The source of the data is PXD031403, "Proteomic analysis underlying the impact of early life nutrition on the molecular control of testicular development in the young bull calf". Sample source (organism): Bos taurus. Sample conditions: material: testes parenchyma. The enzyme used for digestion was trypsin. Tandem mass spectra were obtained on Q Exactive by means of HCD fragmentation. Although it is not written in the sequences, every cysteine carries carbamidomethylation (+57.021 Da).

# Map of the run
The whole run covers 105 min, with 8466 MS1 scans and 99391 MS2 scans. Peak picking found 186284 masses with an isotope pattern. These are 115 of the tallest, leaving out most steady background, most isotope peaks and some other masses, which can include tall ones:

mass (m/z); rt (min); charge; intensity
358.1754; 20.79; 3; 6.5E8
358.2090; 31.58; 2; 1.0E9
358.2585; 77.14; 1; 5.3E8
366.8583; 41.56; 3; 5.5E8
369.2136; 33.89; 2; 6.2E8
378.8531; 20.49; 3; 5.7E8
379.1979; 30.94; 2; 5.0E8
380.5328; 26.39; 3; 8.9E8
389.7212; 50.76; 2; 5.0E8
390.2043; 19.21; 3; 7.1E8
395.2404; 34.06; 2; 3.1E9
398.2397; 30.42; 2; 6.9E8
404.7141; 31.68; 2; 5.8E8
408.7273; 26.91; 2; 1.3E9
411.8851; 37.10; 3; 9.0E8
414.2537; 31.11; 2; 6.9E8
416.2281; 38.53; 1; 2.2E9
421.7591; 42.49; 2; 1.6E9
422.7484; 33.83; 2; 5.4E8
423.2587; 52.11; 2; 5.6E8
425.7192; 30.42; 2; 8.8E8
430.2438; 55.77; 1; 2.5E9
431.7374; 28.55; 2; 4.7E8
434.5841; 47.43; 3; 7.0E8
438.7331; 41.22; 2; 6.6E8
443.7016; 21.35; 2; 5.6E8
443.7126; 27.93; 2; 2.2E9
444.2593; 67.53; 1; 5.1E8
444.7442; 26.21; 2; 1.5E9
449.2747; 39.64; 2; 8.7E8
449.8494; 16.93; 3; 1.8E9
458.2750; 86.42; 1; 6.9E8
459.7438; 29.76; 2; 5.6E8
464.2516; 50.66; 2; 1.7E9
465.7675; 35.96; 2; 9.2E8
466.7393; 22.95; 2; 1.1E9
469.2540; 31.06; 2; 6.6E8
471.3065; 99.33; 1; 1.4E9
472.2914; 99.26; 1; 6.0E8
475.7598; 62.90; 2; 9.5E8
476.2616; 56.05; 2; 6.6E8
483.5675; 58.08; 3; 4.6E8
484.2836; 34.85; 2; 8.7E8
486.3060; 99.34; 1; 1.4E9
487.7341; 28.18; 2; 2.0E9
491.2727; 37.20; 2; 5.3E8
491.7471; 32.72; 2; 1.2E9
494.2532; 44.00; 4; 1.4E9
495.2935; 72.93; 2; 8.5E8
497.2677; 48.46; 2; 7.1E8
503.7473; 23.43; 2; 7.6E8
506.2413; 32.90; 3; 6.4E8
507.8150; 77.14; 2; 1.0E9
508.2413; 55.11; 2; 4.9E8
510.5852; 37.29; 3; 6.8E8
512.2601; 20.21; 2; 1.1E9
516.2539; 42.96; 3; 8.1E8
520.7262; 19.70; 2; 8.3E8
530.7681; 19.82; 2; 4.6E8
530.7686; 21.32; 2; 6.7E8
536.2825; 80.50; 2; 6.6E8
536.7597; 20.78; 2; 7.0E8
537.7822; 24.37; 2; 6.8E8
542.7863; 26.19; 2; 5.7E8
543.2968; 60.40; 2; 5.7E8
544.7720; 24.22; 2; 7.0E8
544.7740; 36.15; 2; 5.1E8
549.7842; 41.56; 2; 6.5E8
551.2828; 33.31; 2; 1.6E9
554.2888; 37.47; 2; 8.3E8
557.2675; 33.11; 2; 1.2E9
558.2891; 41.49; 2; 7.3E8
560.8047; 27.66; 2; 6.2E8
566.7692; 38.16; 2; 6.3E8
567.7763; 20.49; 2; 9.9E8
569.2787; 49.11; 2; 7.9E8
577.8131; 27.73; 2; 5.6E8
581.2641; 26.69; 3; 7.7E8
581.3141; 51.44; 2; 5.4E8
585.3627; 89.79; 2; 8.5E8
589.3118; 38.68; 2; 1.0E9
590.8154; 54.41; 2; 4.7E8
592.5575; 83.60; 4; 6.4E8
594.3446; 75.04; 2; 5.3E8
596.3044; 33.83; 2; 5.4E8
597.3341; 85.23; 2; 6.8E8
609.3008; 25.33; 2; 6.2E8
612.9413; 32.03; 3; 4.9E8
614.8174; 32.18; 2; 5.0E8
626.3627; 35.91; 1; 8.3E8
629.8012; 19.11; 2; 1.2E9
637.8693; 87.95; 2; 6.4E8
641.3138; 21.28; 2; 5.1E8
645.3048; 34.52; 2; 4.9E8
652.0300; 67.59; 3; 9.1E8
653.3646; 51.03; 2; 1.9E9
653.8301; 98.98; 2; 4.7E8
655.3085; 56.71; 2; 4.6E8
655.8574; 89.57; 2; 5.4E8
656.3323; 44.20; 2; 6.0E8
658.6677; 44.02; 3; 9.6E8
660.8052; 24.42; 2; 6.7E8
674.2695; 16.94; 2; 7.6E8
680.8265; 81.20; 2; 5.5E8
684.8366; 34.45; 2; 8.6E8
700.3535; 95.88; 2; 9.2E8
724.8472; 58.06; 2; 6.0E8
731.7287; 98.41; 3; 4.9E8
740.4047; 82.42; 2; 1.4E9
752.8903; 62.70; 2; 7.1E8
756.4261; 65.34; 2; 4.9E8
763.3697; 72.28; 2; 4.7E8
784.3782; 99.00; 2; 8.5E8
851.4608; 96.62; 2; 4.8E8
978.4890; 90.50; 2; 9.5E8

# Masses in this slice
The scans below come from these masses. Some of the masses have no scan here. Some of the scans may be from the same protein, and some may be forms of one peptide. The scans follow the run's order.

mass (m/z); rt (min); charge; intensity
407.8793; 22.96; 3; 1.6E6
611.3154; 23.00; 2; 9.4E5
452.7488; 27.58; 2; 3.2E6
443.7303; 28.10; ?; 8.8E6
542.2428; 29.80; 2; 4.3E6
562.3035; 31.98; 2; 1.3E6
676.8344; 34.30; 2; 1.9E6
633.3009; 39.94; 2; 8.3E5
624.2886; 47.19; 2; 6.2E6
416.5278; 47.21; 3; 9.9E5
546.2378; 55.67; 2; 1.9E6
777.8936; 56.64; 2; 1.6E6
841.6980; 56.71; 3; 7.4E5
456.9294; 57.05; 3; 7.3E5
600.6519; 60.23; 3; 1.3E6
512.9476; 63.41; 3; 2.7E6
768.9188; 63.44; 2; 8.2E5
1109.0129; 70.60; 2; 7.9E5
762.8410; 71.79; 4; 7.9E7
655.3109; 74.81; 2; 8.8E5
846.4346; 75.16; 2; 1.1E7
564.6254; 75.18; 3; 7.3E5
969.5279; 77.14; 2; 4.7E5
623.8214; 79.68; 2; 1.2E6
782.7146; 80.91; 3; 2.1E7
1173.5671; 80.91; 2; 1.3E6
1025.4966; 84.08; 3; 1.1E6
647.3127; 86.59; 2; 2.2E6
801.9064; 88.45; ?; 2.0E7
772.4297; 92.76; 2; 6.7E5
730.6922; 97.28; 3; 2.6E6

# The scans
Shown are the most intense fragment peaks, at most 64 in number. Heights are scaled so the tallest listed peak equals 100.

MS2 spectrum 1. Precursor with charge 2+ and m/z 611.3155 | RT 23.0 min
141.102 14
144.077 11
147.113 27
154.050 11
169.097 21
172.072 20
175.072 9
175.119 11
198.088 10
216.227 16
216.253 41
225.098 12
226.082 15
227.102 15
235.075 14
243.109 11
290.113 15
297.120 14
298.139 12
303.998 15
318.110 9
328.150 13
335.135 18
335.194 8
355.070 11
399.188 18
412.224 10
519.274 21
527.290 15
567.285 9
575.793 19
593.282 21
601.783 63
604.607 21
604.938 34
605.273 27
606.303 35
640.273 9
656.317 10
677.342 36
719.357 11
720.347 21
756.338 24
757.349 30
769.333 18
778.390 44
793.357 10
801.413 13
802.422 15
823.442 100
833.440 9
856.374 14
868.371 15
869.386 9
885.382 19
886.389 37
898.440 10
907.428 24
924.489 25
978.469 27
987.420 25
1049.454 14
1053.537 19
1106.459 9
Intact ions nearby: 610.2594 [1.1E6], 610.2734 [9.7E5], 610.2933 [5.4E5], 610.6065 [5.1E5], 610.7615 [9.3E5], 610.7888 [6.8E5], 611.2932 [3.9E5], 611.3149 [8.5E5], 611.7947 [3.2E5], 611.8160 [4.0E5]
Peak annotations:
175.12: y1+
527.29: y5+
823.44: y8+
412.22: y8++
924.49: y9+
1053.54: y10+
575.79: y11++
169.10: b2+
298.14: b3+
399.19: b4+
567.29: b6+
141.10: a2+
328.15: int(PET)
Candidate: APETPAQGPTPR
Confidence: confident, 99%
Probable co-eluting peptide: NGYEYEESTK (2+), giving y1+ 147.11, b2+ 172.07, b3+ 335.14, y3+ 335.19, y5+ 593.28, y6+ 756.34, y7+ 885.38

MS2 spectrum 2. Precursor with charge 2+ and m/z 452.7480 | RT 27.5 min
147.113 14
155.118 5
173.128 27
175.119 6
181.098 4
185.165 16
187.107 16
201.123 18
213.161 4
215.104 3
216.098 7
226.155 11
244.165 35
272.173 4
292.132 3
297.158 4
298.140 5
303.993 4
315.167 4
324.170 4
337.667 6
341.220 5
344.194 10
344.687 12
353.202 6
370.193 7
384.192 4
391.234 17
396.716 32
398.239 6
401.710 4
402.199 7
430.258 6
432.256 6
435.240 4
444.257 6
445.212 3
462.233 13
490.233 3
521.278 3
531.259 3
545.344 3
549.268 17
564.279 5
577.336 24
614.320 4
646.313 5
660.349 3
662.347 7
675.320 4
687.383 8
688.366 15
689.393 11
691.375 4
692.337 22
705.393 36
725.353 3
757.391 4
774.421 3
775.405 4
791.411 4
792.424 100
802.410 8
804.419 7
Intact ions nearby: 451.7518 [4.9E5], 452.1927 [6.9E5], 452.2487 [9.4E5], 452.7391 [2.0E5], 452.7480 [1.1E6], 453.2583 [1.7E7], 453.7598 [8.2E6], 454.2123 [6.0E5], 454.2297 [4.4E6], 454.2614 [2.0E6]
Peak annotations:
175.12: y1+
272.17: y2+
435.24: y3+
564.28: y4+
692.34: y5+
791.41: y6+
213.16: b2+
341.22: b3+
675.32: y5-NH3+
337.67: y5-H2O++
185.17: a2+
Candidate: LVQEYPR
Confidence: probable, 90%

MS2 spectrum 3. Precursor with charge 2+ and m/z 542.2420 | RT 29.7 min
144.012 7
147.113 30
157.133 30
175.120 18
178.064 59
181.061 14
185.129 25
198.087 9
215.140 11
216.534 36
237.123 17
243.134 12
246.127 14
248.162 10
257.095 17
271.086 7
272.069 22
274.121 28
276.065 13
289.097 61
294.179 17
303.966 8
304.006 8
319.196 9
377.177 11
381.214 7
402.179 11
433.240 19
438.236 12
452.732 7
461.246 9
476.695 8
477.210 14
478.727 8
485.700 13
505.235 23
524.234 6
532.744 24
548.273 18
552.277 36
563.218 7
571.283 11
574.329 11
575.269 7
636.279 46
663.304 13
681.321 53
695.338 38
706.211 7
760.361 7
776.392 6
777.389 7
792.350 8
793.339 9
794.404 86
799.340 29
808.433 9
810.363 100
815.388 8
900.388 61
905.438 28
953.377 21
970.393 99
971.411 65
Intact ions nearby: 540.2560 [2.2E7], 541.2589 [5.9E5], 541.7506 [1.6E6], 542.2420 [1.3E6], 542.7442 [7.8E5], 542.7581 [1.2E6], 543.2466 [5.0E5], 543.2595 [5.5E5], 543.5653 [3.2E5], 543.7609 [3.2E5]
Peak annotations:
147.11: y1+
248.16: y2+
319.20: y3+
433.24: y4+
548.27: y5+
695.34: y6+
810.36: y7+
970.39: y8+
485.70: y8++
274.12: b2+
792.35: y7-H2O+
793.34: y7-NH3+
476.70: y8-H2O++
246.13: a2+
Candidate: ICDFDNATK
Confidence: confident, 99%

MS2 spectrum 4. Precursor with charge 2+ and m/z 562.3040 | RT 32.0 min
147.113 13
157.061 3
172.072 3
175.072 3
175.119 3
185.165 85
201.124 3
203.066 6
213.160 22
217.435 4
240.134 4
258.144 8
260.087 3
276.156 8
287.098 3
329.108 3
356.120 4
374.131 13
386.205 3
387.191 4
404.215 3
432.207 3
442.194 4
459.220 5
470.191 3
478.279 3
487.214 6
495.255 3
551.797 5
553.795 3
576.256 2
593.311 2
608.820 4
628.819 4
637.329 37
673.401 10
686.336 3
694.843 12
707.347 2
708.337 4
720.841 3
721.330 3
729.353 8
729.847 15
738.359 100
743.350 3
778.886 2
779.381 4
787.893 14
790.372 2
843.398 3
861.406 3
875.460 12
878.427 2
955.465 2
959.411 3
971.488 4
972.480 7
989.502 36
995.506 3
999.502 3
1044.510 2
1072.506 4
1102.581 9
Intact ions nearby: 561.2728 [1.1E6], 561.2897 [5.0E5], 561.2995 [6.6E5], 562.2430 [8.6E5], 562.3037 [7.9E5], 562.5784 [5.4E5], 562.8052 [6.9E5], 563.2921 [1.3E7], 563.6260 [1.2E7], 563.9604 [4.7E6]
Peak annotations:
147.11: y1+
995.51: y9+
878.43: b8+
790.37: b7-NH3+
861.41: b8-NH3+
553.80: prec-NH3++
Candidate: KGTDELYAVK
Confidence: unlikely, 25%
Probable co-eluting peptide: LVSDGNINSDRIQEK (3+), giving b2+ 213.16, y2+ 276.16, y3+ 404.22, y5+ 673.40, y7+ 875.46, y8+ 989.50, y9+ 1102.58

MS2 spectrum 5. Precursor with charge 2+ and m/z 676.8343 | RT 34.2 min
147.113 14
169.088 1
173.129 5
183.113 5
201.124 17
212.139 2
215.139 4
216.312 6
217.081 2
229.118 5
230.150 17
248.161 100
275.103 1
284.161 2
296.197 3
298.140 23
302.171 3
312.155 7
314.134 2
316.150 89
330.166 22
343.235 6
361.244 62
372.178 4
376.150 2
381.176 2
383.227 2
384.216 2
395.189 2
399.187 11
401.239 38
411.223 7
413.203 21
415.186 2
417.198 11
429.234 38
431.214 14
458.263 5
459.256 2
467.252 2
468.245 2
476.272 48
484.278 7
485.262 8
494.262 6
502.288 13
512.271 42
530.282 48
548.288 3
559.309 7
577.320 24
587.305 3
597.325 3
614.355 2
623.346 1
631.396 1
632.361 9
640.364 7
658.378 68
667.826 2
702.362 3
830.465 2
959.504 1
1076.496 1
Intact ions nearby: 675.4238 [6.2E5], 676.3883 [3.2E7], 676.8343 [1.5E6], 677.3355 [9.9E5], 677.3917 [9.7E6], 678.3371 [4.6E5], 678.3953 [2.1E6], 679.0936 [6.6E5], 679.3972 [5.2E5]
Peak annotations:
147.11: y1+
248.16: y2+
361.24: y3+
702.36: y6+
830.47: y7+
959.50: y8+
230.15: y2-H2O+
343.24: y3-H2O+
587.31: y5-H2O+
275.10: b2-H2O+
376.15: b3-H2O+
667.83: prec-H2O++
Candidate: (+42.01)-SYTEKPDEITK
Confidence: probable, 95%

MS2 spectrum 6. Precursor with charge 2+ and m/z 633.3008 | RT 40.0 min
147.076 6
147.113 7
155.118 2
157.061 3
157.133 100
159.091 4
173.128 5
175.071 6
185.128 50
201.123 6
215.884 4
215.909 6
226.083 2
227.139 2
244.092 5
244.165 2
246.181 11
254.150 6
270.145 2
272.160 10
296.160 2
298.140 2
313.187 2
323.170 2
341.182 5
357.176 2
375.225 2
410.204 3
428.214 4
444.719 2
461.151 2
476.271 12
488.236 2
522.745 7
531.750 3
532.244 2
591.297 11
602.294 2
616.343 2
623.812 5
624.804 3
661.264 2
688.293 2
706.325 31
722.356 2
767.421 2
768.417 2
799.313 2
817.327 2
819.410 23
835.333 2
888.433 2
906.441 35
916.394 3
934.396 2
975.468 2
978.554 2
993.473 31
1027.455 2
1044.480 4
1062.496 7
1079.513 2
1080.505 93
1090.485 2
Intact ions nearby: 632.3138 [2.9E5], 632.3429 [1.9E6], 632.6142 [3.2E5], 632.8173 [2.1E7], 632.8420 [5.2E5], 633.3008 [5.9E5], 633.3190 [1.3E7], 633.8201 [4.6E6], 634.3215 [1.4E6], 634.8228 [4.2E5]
Peak annotations:
147.11: y1+
616.34: y6+
1079.51: y11+
835.33: b8+
1062.50: y11-NH3+
531.75: y11-NH3++
817.33: b8-H2O+
159.09: imm W
Candidate: WGGGYEGQNLGK
Confidence: probable, 90%

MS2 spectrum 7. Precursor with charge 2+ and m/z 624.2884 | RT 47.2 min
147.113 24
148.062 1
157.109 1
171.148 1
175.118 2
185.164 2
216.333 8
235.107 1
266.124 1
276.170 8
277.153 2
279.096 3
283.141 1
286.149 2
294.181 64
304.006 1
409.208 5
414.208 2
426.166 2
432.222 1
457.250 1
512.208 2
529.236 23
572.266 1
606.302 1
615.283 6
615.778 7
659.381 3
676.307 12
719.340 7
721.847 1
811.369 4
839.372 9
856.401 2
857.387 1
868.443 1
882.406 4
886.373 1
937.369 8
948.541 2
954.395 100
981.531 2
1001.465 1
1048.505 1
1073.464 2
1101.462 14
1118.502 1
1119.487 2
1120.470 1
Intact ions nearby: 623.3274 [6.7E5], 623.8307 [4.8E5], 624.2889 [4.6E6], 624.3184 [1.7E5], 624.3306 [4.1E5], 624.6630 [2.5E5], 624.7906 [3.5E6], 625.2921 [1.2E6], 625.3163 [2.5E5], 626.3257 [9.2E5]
Peak annotations:
147.11: y1+
294.18: y2+
409.21: y3+
572.27: y4+
719.34: y5+
286.15: b2+
414.21: b3+
529.24: b4+
676.31: b5+
839.37: b6+
954.40: b7+
1101.46: b8+
276.17: y2-H2O+
277.15: y2-NH3+
1073.46: y8-H2O+
512.21: b4-NH3+
937.37: b7-NH3+
811.37: a6+
615.28: prec-H2O++
615.78: prec-NH3++
279.10: int(YD)
426.17: int(DFY)
Candidate: REQDFYDFK
Confidence: confident, 99%

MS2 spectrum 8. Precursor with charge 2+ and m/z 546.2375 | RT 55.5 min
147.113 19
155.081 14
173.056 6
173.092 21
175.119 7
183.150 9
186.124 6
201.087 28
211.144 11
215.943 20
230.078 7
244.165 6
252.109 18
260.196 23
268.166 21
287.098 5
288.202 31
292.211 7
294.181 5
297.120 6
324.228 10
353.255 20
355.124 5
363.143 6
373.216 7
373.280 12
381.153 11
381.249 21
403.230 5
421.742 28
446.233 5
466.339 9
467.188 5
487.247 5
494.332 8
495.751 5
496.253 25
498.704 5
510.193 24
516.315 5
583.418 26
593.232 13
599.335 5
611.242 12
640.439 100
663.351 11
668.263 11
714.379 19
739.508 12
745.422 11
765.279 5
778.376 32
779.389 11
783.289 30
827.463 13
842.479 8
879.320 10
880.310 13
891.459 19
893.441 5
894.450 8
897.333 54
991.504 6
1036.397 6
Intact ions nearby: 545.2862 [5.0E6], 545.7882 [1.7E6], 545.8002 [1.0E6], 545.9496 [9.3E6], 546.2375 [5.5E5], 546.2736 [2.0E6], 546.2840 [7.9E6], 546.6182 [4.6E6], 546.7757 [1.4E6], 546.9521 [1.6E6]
Peak annotations:
147.11: y1+
294.18: y2+
355.12: b3-H2O+
Candidate: EQDFYDFK
Confidence: probable, 90%
Probable co-eluting peptide: AEIDM(+15.99)LDIR (2+), giving y1+ 175.12, b2+ 201.09, y2+ 288.20, y3+ 403.23, y4+ 516.32, y5+ 663.35, y6+ 778.38, y7+ 891.46

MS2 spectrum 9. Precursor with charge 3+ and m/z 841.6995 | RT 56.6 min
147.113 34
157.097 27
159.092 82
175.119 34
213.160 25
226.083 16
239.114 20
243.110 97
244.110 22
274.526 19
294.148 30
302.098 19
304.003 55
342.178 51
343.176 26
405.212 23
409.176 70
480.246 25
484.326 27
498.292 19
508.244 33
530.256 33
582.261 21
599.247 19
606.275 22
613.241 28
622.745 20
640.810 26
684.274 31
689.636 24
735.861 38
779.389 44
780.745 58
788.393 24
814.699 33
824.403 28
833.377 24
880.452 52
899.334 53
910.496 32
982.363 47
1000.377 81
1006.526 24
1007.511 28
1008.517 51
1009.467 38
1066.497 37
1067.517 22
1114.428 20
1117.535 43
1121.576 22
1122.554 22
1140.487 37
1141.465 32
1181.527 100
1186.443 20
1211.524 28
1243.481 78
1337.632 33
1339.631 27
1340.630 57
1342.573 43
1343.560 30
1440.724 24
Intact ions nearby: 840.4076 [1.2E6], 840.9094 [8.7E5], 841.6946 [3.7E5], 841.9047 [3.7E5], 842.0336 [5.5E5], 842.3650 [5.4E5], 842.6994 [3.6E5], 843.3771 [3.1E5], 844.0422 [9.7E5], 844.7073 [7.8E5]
Peak annotations:
147.11: y1+
294.15: y2+
409.18: y3+
508.24: y4+
779.39: y7+
880.45: y8+
1009.47: y9+
1066.50: y10+
1181.53: y11+
640.81: y12++
1337.63: y13+
239.11: b2+
899.33: b7+
1000.38: b8+
1186.44: b9+
1243.48: b10+
1342.57: b11+
1117.54: y11-CH4SO+
582.26: y11-H2O++
982.36: b8-H2O+
613.24: b10-H2O++
157.10: int(GV)
213.16: int(LV)
244.11: int(WG)
302.10: int(N(+0.98)GE)
343.18: int(WGV)
159.09: imm W
Candidate: HTQENCETWGVN(+0.98)GETGTLVDM(+15.99)K
Confidence: confident, 99%

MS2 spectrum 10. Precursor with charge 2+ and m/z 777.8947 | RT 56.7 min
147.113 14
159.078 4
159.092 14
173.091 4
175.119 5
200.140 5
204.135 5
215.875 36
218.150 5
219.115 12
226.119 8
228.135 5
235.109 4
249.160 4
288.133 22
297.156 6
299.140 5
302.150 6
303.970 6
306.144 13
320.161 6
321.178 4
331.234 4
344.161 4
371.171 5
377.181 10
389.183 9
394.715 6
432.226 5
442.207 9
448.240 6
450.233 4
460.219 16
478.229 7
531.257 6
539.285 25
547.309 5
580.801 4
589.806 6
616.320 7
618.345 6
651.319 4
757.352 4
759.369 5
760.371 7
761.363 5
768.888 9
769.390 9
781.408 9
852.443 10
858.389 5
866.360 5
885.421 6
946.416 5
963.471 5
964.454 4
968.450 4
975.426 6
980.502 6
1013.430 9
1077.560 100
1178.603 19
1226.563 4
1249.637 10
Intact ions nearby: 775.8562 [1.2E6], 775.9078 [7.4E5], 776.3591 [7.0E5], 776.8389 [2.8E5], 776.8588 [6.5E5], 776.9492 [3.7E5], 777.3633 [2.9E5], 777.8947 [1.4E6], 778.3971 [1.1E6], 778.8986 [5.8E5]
Peak annotations:
147.11: y1+
218.15: y2+
448.24: y4+
547.31: y5+
618.35: y6+
781.41: y7+
852.44: y8+
980.50: y9+
1077.56: y10+
539.29: y10++
1178.60: y11+
589.81: y11++
1249.64: y12+
159.08: b2+
306.14: b3+
377.18: b4+
478.23: b5+
200.14: y2-H2O+
963.47: y9-NH3+
580.80: y11-H2O++
616.32: y12-H2O++
288.13: b3-H2O+
460.22: b5-H2O+
757.35: b8-NH3+
450.23: a5+
768.89: prec-H2O++
173.09: int(AT)
226.12: int(PQ)
235.11: int(SF)
297.16: int(PQA)
302.15: int(FAT-H2O)
320.16: int(FAT)
531.26: int(PQAYA)
769.39: prec-H2O++ 13C
Candidate: ASFATPQAYAVETAK
Confidence: confident, 99%

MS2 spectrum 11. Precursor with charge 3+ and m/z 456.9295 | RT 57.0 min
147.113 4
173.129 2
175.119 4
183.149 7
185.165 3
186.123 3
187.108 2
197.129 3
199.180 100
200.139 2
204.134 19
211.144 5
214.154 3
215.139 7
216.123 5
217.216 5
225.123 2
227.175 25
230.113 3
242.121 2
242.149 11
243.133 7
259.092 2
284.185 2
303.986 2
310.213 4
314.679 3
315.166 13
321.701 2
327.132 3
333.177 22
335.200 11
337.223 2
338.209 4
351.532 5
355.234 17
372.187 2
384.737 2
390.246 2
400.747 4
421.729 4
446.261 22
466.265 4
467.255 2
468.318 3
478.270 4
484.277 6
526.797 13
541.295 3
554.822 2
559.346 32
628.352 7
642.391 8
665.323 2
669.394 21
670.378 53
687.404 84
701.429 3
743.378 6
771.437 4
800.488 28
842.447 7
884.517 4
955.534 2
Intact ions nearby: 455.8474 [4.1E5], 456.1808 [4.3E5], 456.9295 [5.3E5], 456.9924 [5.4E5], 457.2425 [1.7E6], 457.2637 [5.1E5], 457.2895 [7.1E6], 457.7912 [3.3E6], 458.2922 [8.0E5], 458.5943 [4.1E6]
Peak annotations:
147.11: y1+
642.39: y5+
321.70: y5++
771.44: y6+
884.52: y7+
628.35: y10++
243.13: b2+
554.82: y9-H2O++
225.12: b2-H2O+
467.26: b4-H2O+
215.14: a2+
Candidate: IEEIIEPLREK
Confidence: probable, 90%

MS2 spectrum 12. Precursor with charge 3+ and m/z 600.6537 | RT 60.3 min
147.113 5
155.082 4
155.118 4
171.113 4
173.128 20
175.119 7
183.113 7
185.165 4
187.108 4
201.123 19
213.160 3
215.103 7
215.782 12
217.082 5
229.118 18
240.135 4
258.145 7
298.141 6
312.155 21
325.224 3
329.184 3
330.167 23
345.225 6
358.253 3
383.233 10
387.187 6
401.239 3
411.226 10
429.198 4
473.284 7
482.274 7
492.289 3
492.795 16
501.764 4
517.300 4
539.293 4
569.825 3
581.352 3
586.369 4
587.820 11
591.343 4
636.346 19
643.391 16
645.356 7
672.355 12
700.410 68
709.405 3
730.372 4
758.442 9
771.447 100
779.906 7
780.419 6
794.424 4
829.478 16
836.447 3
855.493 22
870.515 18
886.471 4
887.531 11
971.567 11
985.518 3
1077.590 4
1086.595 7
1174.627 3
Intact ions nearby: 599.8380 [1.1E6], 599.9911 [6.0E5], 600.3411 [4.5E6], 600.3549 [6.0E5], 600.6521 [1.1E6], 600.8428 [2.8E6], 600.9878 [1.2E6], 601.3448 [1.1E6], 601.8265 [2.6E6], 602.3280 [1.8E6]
Peak annotations:
175.12: y1+
581.35: y5+
709.41: y6+
1077.59: y10+
539.29: y10++
1174.63: y11+
587.82: y11++
636.35: y12++
836.45: y16++
Candidate: QALDTPPPEAAQVLGHR
Confidence: probable, 90%

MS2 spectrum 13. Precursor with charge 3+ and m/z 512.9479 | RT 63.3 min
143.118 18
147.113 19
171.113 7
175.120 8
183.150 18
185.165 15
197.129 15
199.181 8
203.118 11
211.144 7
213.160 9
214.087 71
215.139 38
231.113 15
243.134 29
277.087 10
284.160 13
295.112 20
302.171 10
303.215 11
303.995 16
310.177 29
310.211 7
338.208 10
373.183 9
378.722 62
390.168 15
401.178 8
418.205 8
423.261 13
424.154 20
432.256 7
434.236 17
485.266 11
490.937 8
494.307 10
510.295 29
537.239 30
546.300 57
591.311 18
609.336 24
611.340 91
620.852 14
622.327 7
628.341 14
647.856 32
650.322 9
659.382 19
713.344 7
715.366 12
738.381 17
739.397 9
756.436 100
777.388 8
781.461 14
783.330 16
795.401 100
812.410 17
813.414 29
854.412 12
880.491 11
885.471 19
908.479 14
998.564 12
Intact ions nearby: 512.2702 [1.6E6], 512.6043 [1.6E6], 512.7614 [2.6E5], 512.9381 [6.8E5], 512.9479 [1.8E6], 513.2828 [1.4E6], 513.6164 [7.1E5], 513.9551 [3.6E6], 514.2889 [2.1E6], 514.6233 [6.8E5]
Peak annotations:
147.11: y1+
310.18: y2+
423.26: y3+
510.30: y4+
611.34: y5+
591.31: y10++
647.86: y11++
243.13: b2+
813.41: b7+
338.21: b3-H2O+
494.31: b4-H2O+
609.34: b5-H2O+
738.38: b6-H2O+
795.40: b7-H2O+
908.48: b8-H2O+
215.14: a2+
284.16: int(ITS-H2O)
302.17: int(ITS)
401.18: int(RDE)
Candidate: ELIRDEGITSLYK
Confidence: confident, 99%
Probable co-eluting peptide: FM(+15.99)ELLEPLNERK (3+), giving b2+ 295.11, y2+ 303.22, b3+ 424.15, y3+ 432.26, b4+ 537.24, y4+ 546.30, b5+ 650.32, y5+ 659.38, y6+ 756.44, y8+ 998.56

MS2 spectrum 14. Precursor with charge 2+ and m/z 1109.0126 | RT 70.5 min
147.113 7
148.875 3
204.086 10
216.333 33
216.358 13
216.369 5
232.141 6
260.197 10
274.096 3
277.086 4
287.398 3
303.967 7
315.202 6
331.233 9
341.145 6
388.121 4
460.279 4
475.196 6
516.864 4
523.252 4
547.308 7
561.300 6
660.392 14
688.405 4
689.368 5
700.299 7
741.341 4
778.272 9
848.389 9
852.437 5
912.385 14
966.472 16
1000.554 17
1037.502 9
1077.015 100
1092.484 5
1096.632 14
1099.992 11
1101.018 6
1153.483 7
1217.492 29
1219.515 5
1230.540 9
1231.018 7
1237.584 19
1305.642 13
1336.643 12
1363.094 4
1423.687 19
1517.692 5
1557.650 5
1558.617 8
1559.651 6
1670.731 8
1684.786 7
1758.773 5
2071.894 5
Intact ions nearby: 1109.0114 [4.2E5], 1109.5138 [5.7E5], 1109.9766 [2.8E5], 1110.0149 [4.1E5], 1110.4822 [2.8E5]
Peak annotations:
147.11: y1+
260.20: y2+
331.23: y3+
460.28: y4+
547.31: y5+
660.39: y6+
1305.64: y12+
475.20: b3+
700.30: b5+
912.39: b7+
1217.49: b10+
848.39: b7-CH4SO+
1077.02: prec-CH4SO++
341.15: int(QPD)
Candidate: (+42.01)-M(+15.99)ERPQPDSSMPQDLSEALK
Confidence: confident, 99%
Probable co-eluting peptide: EM(+15.99)EENFSVEAANYQDTIGR (2+), giving y2+ 232.14, b2+ 277.09, y5+ 561.30, y9+ 1037.50, y11+ 1237.58, y12+ 1336.64, y13+ 1423.69, y15+ 1684.79

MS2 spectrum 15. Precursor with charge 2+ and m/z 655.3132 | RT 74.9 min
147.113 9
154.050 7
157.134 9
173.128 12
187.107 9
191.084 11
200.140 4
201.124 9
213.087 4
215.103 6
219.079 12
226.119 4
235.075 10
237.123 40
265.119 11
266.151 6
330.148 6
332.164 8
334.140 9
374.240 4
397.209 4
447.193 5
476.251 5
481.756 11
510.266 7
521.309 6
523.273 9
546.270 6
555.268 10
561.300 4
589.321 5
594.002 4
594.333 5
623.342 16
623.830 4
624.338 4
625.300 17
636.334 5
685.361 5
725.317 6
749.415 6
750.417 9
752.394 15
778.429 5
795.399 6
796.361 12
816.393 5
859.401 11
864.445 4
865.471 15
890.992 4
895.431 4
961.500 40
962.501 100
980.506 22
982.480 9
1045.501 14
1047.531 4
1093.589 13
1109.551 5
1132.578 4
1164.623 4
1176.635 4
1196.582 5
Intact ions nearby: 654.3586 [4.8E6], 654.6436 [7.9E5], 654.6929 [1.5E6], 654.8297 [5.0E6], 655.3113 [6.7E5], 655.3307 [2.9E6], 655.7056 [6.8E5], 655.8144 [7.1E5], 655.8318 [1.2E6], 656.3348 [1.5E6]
Peak annotations:
147.11: y1+
625.30: y5+
859.40: y7+
1045.50: y9+
265.12: b2+
561.30: y5-CH4SO+
795.40: y7-CH4SO+
334.14: b3-H2O+
237.12: a2+
Candidate: TYSVSFPM(+15.99)FSK
Confidence: probable, 90%

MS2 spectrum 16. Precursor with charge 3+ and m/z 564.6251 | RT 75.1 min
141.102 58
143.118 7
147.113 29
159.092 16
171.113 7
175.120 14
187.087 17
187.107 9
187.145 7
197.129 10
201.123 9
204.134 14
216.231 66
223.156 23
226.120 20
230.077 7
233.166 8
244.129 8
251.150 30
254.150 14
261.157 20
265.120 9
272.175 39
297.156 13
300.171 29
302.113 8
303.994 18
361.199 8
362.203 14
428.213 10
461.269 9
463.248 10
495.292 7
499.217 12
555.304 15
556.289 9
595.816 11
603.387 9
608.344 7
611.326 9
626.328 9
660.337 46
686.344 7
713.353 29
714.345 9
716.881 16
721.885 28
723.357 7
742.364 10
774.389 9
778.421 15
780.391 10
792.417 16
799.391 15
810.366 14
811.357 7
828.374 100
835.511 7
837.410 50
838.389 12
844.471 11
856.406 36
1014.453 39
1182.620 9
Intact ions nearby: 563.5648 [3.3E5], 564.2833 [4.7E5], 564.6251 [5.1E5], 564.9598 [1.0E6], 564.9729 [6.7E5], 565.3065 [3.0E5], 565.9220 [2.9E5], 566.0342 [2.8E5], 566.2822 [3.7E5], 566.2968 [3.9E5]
Peak annotations:
147.11: y1+
204.13: y2+
461.27: y5+
608.34: y6+
723.36: y7+
780.39: y8+
837.41: y9+
742.36: b8+
187.11: y2-NH3+
297.16: b4-H2O+
495.29: b6-H2O+
Candidate: GASVVVNDLGGDFTGVGK
Confidence: probable, 90%

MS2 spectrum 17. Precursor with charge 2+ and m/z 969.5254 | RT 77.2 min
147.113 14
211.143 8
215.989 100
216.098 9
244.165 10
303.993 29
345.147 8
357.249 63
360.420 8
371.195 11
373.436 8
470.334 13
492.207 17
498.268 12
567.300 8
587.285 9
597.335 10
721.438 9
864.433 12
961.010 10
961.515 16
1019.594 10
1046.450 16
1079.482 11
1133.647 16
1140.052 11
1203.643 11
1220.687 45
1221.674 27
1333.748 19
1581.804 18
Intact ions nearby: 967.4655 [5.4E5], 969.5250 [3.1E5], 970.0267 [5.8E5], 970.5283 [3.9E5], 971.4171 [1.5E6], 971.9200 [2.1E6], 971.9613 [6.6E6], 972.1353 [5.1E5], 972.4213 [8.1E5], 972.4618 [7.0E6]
Peak annotations:
147.11: y1+
357.25: y3+
470.33: y4+
721.44: y6+
1019.59: y9+
1133.65: y10+
1220.69: y11+
1333.75: y12+
492.21: b4+
1581.80: b14+
1203.64: y11-NH3+
587.29: b5-H2O+
961.01: prec-NH3++
211.14: int(LP)
216.10: int(SQ)
371.20: int(QEL)
961.52: prec-NH3++ 13C
Candidate: FSQELLSNGQLNHLPLK
Confidence: confident, 99%

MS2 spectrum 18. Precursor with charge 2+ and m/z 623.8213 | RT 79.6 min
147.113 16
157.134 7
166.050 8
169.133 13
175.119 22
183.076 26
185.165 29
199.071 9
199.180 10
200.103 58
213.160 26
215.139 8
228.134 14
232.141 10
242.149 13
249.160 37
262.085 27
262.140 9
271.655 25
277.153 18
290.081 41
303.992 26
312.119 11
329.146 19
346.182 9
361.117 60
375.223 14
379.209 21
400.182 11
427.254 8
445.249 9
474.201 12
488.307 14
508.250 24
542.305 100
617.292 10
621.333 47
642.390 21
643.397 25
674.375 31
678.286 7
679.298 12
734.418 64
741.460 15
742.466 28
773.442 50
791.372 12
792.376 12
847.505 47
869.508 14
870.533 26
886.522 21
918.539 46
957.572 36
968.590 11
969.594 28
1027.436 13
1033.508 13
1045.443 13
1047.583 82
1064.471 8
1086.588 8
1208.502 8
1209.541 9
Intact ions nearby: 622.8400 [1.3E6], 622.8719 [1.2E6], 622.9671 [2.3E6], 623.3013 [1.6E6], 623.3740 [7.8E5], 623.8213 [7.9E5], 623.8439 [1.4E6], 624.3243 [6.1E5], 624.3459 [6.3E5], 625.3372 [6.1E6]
Peak annotations:
147.11: y1+
262.14: y2+
375.22: y3+
488.31: y4+
674.38: y6+
773.44: y7+
886.52: y8+
290.08: b2+
361.12: b3+
474.20: b4+
262.09: a2+
Candidate: CEAIVADILDK
Confidence: confident, 99%

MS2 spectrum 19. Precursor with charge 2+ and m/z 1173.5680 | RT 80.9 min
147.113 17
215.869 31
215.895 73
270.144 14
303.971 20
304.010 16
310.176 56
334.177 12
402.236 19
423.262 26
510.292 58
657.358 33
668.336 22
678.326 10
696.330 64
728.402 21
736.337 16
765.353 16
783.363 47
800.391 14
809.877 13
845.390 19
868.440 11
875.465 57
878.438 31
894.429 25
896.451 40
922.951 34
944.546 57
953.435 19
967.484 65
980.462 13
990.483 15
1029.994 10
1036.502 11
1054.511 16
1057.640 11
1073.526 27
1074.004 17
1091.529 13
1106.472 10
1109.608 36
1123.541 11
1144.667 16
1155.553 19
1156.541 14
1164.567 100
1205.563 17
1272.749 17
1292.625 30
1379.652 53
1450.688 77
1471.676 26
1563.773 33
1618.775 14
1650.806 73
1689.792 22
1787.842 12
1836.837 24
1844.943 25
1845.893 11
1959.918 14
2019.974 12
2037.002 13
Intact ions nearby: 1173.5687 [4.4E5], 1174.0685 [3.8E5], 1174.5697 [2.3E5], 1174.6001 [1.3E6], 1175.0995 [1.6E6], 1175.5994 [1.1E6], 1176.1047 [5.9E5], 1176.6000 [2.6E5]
Peak annotations:
147.11: y1+
310.18: y2+
423.26: y3+
510.29: y4+
657.36: y5+
728.40: y6+
875.47: y7+
990.48: y8+
1091.53: y9+
1205.56: y10+
1292.63: y11+
1379.65: y12+
1450.69: y13+
1563.77: y14+
1650.81: y15+
1787.84: y16+
894.43: y16++
922.95: y17++
1959.92: y18+
980.46: y18++
1029.99: y19++
1073.53: y20++
696.33: b7+
783.36: b8+
896.45: b9+
967.48: b10+
1054.51: b11+
1471.68: b15+
736.34: b15++
809.88: b16++
1689.79: b17+
845.39: b17++
1836.84: b18+
270.14: b3-H2O+
678.33: b7-H2O+
765.35: b8-H2O+
878.44: b9-H2O+
1036.50: b11-H2O+
1123.54: b12-H2O+
953.44: b19-H2O++
668.34: a7+
1164.57: prec-H2O++
Candidate: VTSVDGHSLASSNTDFAFSLYK
Confidence: confident, 99%

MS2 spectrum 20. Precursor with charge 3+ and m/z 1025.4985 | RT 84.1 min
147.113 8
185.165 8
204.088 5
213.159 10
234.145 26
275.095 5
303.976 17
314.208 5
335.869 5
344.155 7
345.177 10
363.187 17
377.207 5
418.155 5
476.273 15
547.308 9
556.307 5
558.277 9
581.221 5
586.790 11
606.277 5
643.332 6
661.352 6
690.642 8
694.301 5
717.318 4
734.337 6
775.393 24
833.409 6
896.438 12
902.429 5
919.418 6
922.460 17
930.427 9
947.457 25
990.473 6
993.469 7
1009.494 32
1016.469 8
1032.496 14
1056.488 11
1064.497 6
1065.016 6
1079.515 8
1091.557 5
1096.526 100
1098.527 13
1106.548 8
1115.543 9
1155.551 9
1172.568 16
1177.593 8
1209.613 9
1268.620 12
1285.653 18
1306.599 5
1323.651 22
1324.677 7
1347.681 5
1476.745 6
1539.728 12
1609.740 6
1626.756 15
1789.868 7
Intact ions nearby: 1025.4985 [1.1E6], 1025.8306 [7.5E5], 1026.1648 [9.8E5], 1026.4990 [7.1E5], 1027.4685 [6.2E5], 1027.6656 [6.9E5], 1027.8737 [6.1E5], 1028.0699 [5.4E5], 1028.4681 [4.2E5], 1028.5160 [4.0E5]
Peak annotations:
147.11: y1+
234.15: y2+
363.19: y3+
476.27: y4+
547.31: y5+
661.35: y6+
775.39: y7+
922.46: y8+
1009.49: y9+
1096.53: y10+
1209.61: y11+
1323.65: y12+
1539.73: y14+
1626.76: y15+
213.16: b2+
314.21: b3+
556.31: b5+
833.41: b7+
947.46: b8+
1115.54: b10+
1172.57: b11+
1285.65: b12+
345.18: y3-H2O+
1609.74: y15-NH3+
930.43: b8-NH3+
1098.53: b10-NH3+
1155.55: b11-NH3+
1268.62: b12-NH3+
185.17: a2+
344.16: int(TNQ)
418.16: int(SSEN)
Candidate: VITNQYNNPAGLYSSENISSFNNALESK
Confidence: confident, 99%

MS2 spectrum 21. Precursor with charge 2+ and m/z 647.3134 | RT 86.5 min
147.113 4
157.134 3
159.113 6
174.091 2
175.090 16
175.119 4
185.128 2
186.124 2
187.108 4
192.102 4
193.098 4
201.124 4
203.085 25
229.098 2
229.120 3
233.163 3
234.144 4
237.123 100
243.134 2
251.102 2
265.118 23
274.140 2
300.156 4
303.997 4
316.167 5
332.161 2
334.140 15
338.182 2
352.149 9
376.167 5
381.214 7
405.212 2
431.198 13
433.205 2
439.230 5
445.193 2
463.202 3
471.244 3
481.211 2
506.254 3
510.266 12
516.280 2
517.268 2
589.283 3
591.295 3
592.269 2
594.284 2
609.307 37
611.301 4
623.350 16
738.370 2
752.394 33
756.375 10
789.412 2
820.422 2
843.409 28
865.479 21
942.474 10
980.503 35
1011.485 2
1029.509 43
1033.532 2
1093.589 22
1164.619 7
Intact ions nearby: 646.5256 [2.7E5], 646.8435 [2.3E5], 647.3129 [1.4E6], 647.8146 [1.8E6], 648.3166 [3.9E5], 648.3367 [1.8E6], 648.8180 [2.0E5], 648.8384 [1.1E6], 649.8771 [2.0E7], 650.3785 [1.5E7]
Compared with scan 15, this peptide measures about 16.00 Da lighter. Recurring here: scan 15's b2+ and y1+. Moved by the same mass: scan 15's y5+ to 609.31, y7+ to 843.41, y9+ to 1029.51.
Peak annotations:
147.11: y1+
234.14: y2+
381.21: y3+
609.31: y5+
756.38: y6+
843.41: y7+
942.47: y8+
1029.51: y9+
265.12: b2+
352.15: b3+
591.30: y5-H2O+
738.37: y6-H2O+
506.25: y9-H2O++
334.14: b3-H2O+
433.21: b4-H2O+
237.12: a2+
159.11: int(SV-CO)
187.11: int(SV)
251.10: int(YS)
274.14: int(SVS)
332.16: int(SFP)
376.17: int(FPM)
463.20: int(SFPM)
Candidate: TYSVSFPMFSK
Confidence: confident, 99%

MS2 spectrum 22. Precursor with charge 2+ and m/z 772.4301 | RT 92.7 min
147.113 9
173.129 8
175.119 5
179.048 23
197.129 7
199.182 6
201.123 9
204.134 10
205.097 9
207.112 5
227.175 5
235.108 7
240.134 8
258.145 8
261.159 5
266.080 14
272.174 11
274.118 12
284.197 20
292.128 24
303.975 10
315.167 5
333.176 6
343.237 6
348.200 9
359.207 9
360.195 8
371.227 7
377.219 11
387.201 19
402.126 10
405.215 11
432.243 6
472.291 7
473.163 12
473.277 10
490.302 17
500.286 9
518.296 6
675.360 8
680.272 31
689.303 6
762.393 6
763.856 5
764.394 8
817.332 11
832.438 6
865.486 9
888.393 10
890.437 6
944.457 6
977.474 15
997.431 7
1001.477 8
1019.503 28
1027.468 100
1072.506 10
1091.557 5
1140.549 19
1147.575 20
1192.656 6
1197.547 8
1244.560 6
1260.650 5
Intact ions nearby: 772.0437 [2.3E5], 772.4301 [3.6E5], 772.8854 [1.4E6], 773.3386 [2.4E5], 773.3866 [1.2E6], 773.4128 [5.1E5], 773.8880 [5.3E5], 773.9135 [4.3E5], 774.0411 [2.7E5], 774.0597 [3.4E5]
Peak annotations:
147.11: y1+
204.13: y2+
333.18: y3+
432.24: y4+
890.44: y8+
977.47: y9+
1147.58: y11+
1260.65: y12+
284.20: b3+
315.17: y3-H2O+
Candidate: LGLLGLSNCLAVEGK
Confidence: probable, 90%
Probable co-eluting peptide: FGSLLPIHPVMSSC (2+), giving y1+ 179.05, b2+ 205.10, y2+ 266.08, b3+ 292.13, b4+ 405.22, b5+ 518.30, y6+ 680.27, y7+ 817.33, b8+ 865.49, y9+ 1027.47, y10+ 1140.55, b11+ 1192.66

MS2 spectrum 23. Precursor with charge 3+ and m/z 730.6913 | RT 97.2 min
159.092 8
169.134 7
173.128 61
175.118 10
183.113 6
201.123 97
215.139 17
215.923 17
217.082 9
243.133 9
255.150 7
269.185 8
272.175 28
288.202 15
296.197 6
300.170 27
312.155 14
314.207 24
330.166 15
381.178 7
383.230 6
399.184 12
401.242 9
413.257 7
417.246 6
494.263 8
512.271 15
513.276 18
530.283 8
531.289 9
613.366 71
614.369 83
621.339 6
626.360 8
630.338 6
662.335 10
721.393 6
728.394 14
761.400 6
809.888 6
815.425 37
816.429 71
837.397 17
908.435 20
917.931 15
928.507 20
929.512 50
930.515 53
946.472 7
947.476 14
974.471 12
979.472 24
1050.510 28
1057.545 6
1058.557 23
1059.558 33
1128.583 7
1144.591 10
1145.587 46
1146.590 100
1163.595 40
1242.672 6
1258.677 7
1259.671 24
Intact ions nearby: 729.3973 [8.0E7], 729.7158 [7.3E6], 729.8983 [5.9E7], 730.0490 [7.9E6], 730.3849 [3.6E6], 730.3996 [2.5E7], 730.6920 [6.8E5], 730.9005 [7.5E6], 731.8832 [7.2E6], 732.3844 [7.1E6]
Peak annotations:
175.12: y1+
809.89: y13++
917.93: y15++
974.47: y16++
243.13: b2+
215.14: a2+
Candidate: EILSEVERNLQDAMQVCR
Confidence: possible, 60%

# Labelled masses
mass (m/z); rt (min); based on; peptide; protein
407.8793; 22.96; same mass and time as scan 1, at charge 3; APETPAQGPTPR; FADS1
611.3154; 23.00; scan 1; APETPAQGPTPR; FADS1
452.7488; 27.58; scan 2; LVQEYPR; Acetylserotonin O-methyltransferase like (A0ABI0NWZ4)
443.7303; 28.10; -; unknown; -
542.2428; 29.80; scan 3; ICDFDNATK; HSD17B4
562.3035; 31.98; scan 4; KGTDELYAVK (only a guess); PRKCB, if the peptide is right
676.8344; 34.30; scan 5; (+42.01)-SYTEKPDEITK; GID8
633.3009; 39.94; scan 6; WGGGYEGQNLGK; DGKA
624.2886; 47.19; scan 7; REQDFYDFK; GPX7
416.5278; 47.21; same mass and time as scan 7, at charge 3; REQDFYDFK; GPX7
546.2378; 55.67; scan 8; EQDFYDFK; GPX7
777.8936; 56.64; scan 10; ASFATPQAYAVETAK; Acetylserotonin O-methyltransferase like (A0ABI0NWZ4)
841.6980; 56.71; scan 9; HTQENCETWGVN(+0.98)GETGTLVDM(+15.99)K; CCT3
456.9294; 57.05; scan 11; IEEIIEPLREK; UXS1
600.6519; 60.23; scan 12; QALDTPPPEAAQVLGHR; ABCB8
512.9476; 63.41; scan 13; ELIRDEGITSLYK; SLC25A20
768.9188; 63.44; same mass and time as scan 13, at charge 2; ELIRDEGITSLYK; SLC25A20
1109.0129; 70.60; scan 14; (+42.01)-M(+15.99)ERPQPDSSMPQDLSEALK; HMOX1
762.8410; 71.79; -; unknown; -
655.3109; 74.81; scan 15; TYSVSFPM(+15.99)FSK; GPX7
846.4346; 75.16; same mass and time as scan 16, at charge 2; GASVVVNDLGGDFTGVGK; HSD17B4
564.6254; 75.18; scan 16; GASVVVNDLGGDFTGVGK; HSD17B4
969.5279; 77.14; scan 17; FSQELLSNGQLNHLPLK; UBTF
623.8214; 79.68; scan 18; CEAIVADILDK; HSD17B4
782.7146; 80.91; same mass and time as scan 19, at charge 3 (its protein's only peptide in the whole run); VTSVDGHSLASSNTDFAFSLYK; SERPINA3-6 (rests on one peptide)
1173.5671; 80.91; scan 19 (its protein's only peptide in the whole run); VTSVDGHSLASSNTDFAFSLYK; SERPINA3-6 (rests on one peptide)
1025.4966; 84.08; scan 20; VITNQYNNPAGLYSSENISSFNNALESK; PDLIM1
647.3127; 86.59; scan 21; TYSVSFPMFSK; GPX7
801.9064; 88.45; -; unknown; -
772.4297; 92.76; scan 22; LGLLGLSNCLAVEGK; HSD17B4
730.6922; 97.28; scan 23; EILSEVERNLQDAMQVCR (uncertain); CCT3, if the peptide is right

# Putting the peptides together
- Scans 2 and 10: 2 peptides of Acetylserotonin O-methyltransferase like (LOC132344461, A0ABI0NWZ4). These scans cover residues 49-63 and 460-466 of its 612 residues.
- Scans 3, 16, 18 and 22: 4 peptides of Peroxisomal multifunctional enzyme type 2 (HSD17B4, A0AAA9TEQ9). These scans cover residues 33-50, 169-183, 276-284 and 425-435 of its 779 residues.
- Scans 7, 8, 15 and 21: 3 peptides of Glutathione peroxidase 7 (GPX7, A6QLY2). These scans cover residues 20-28 and 106-116 of its 186 residues.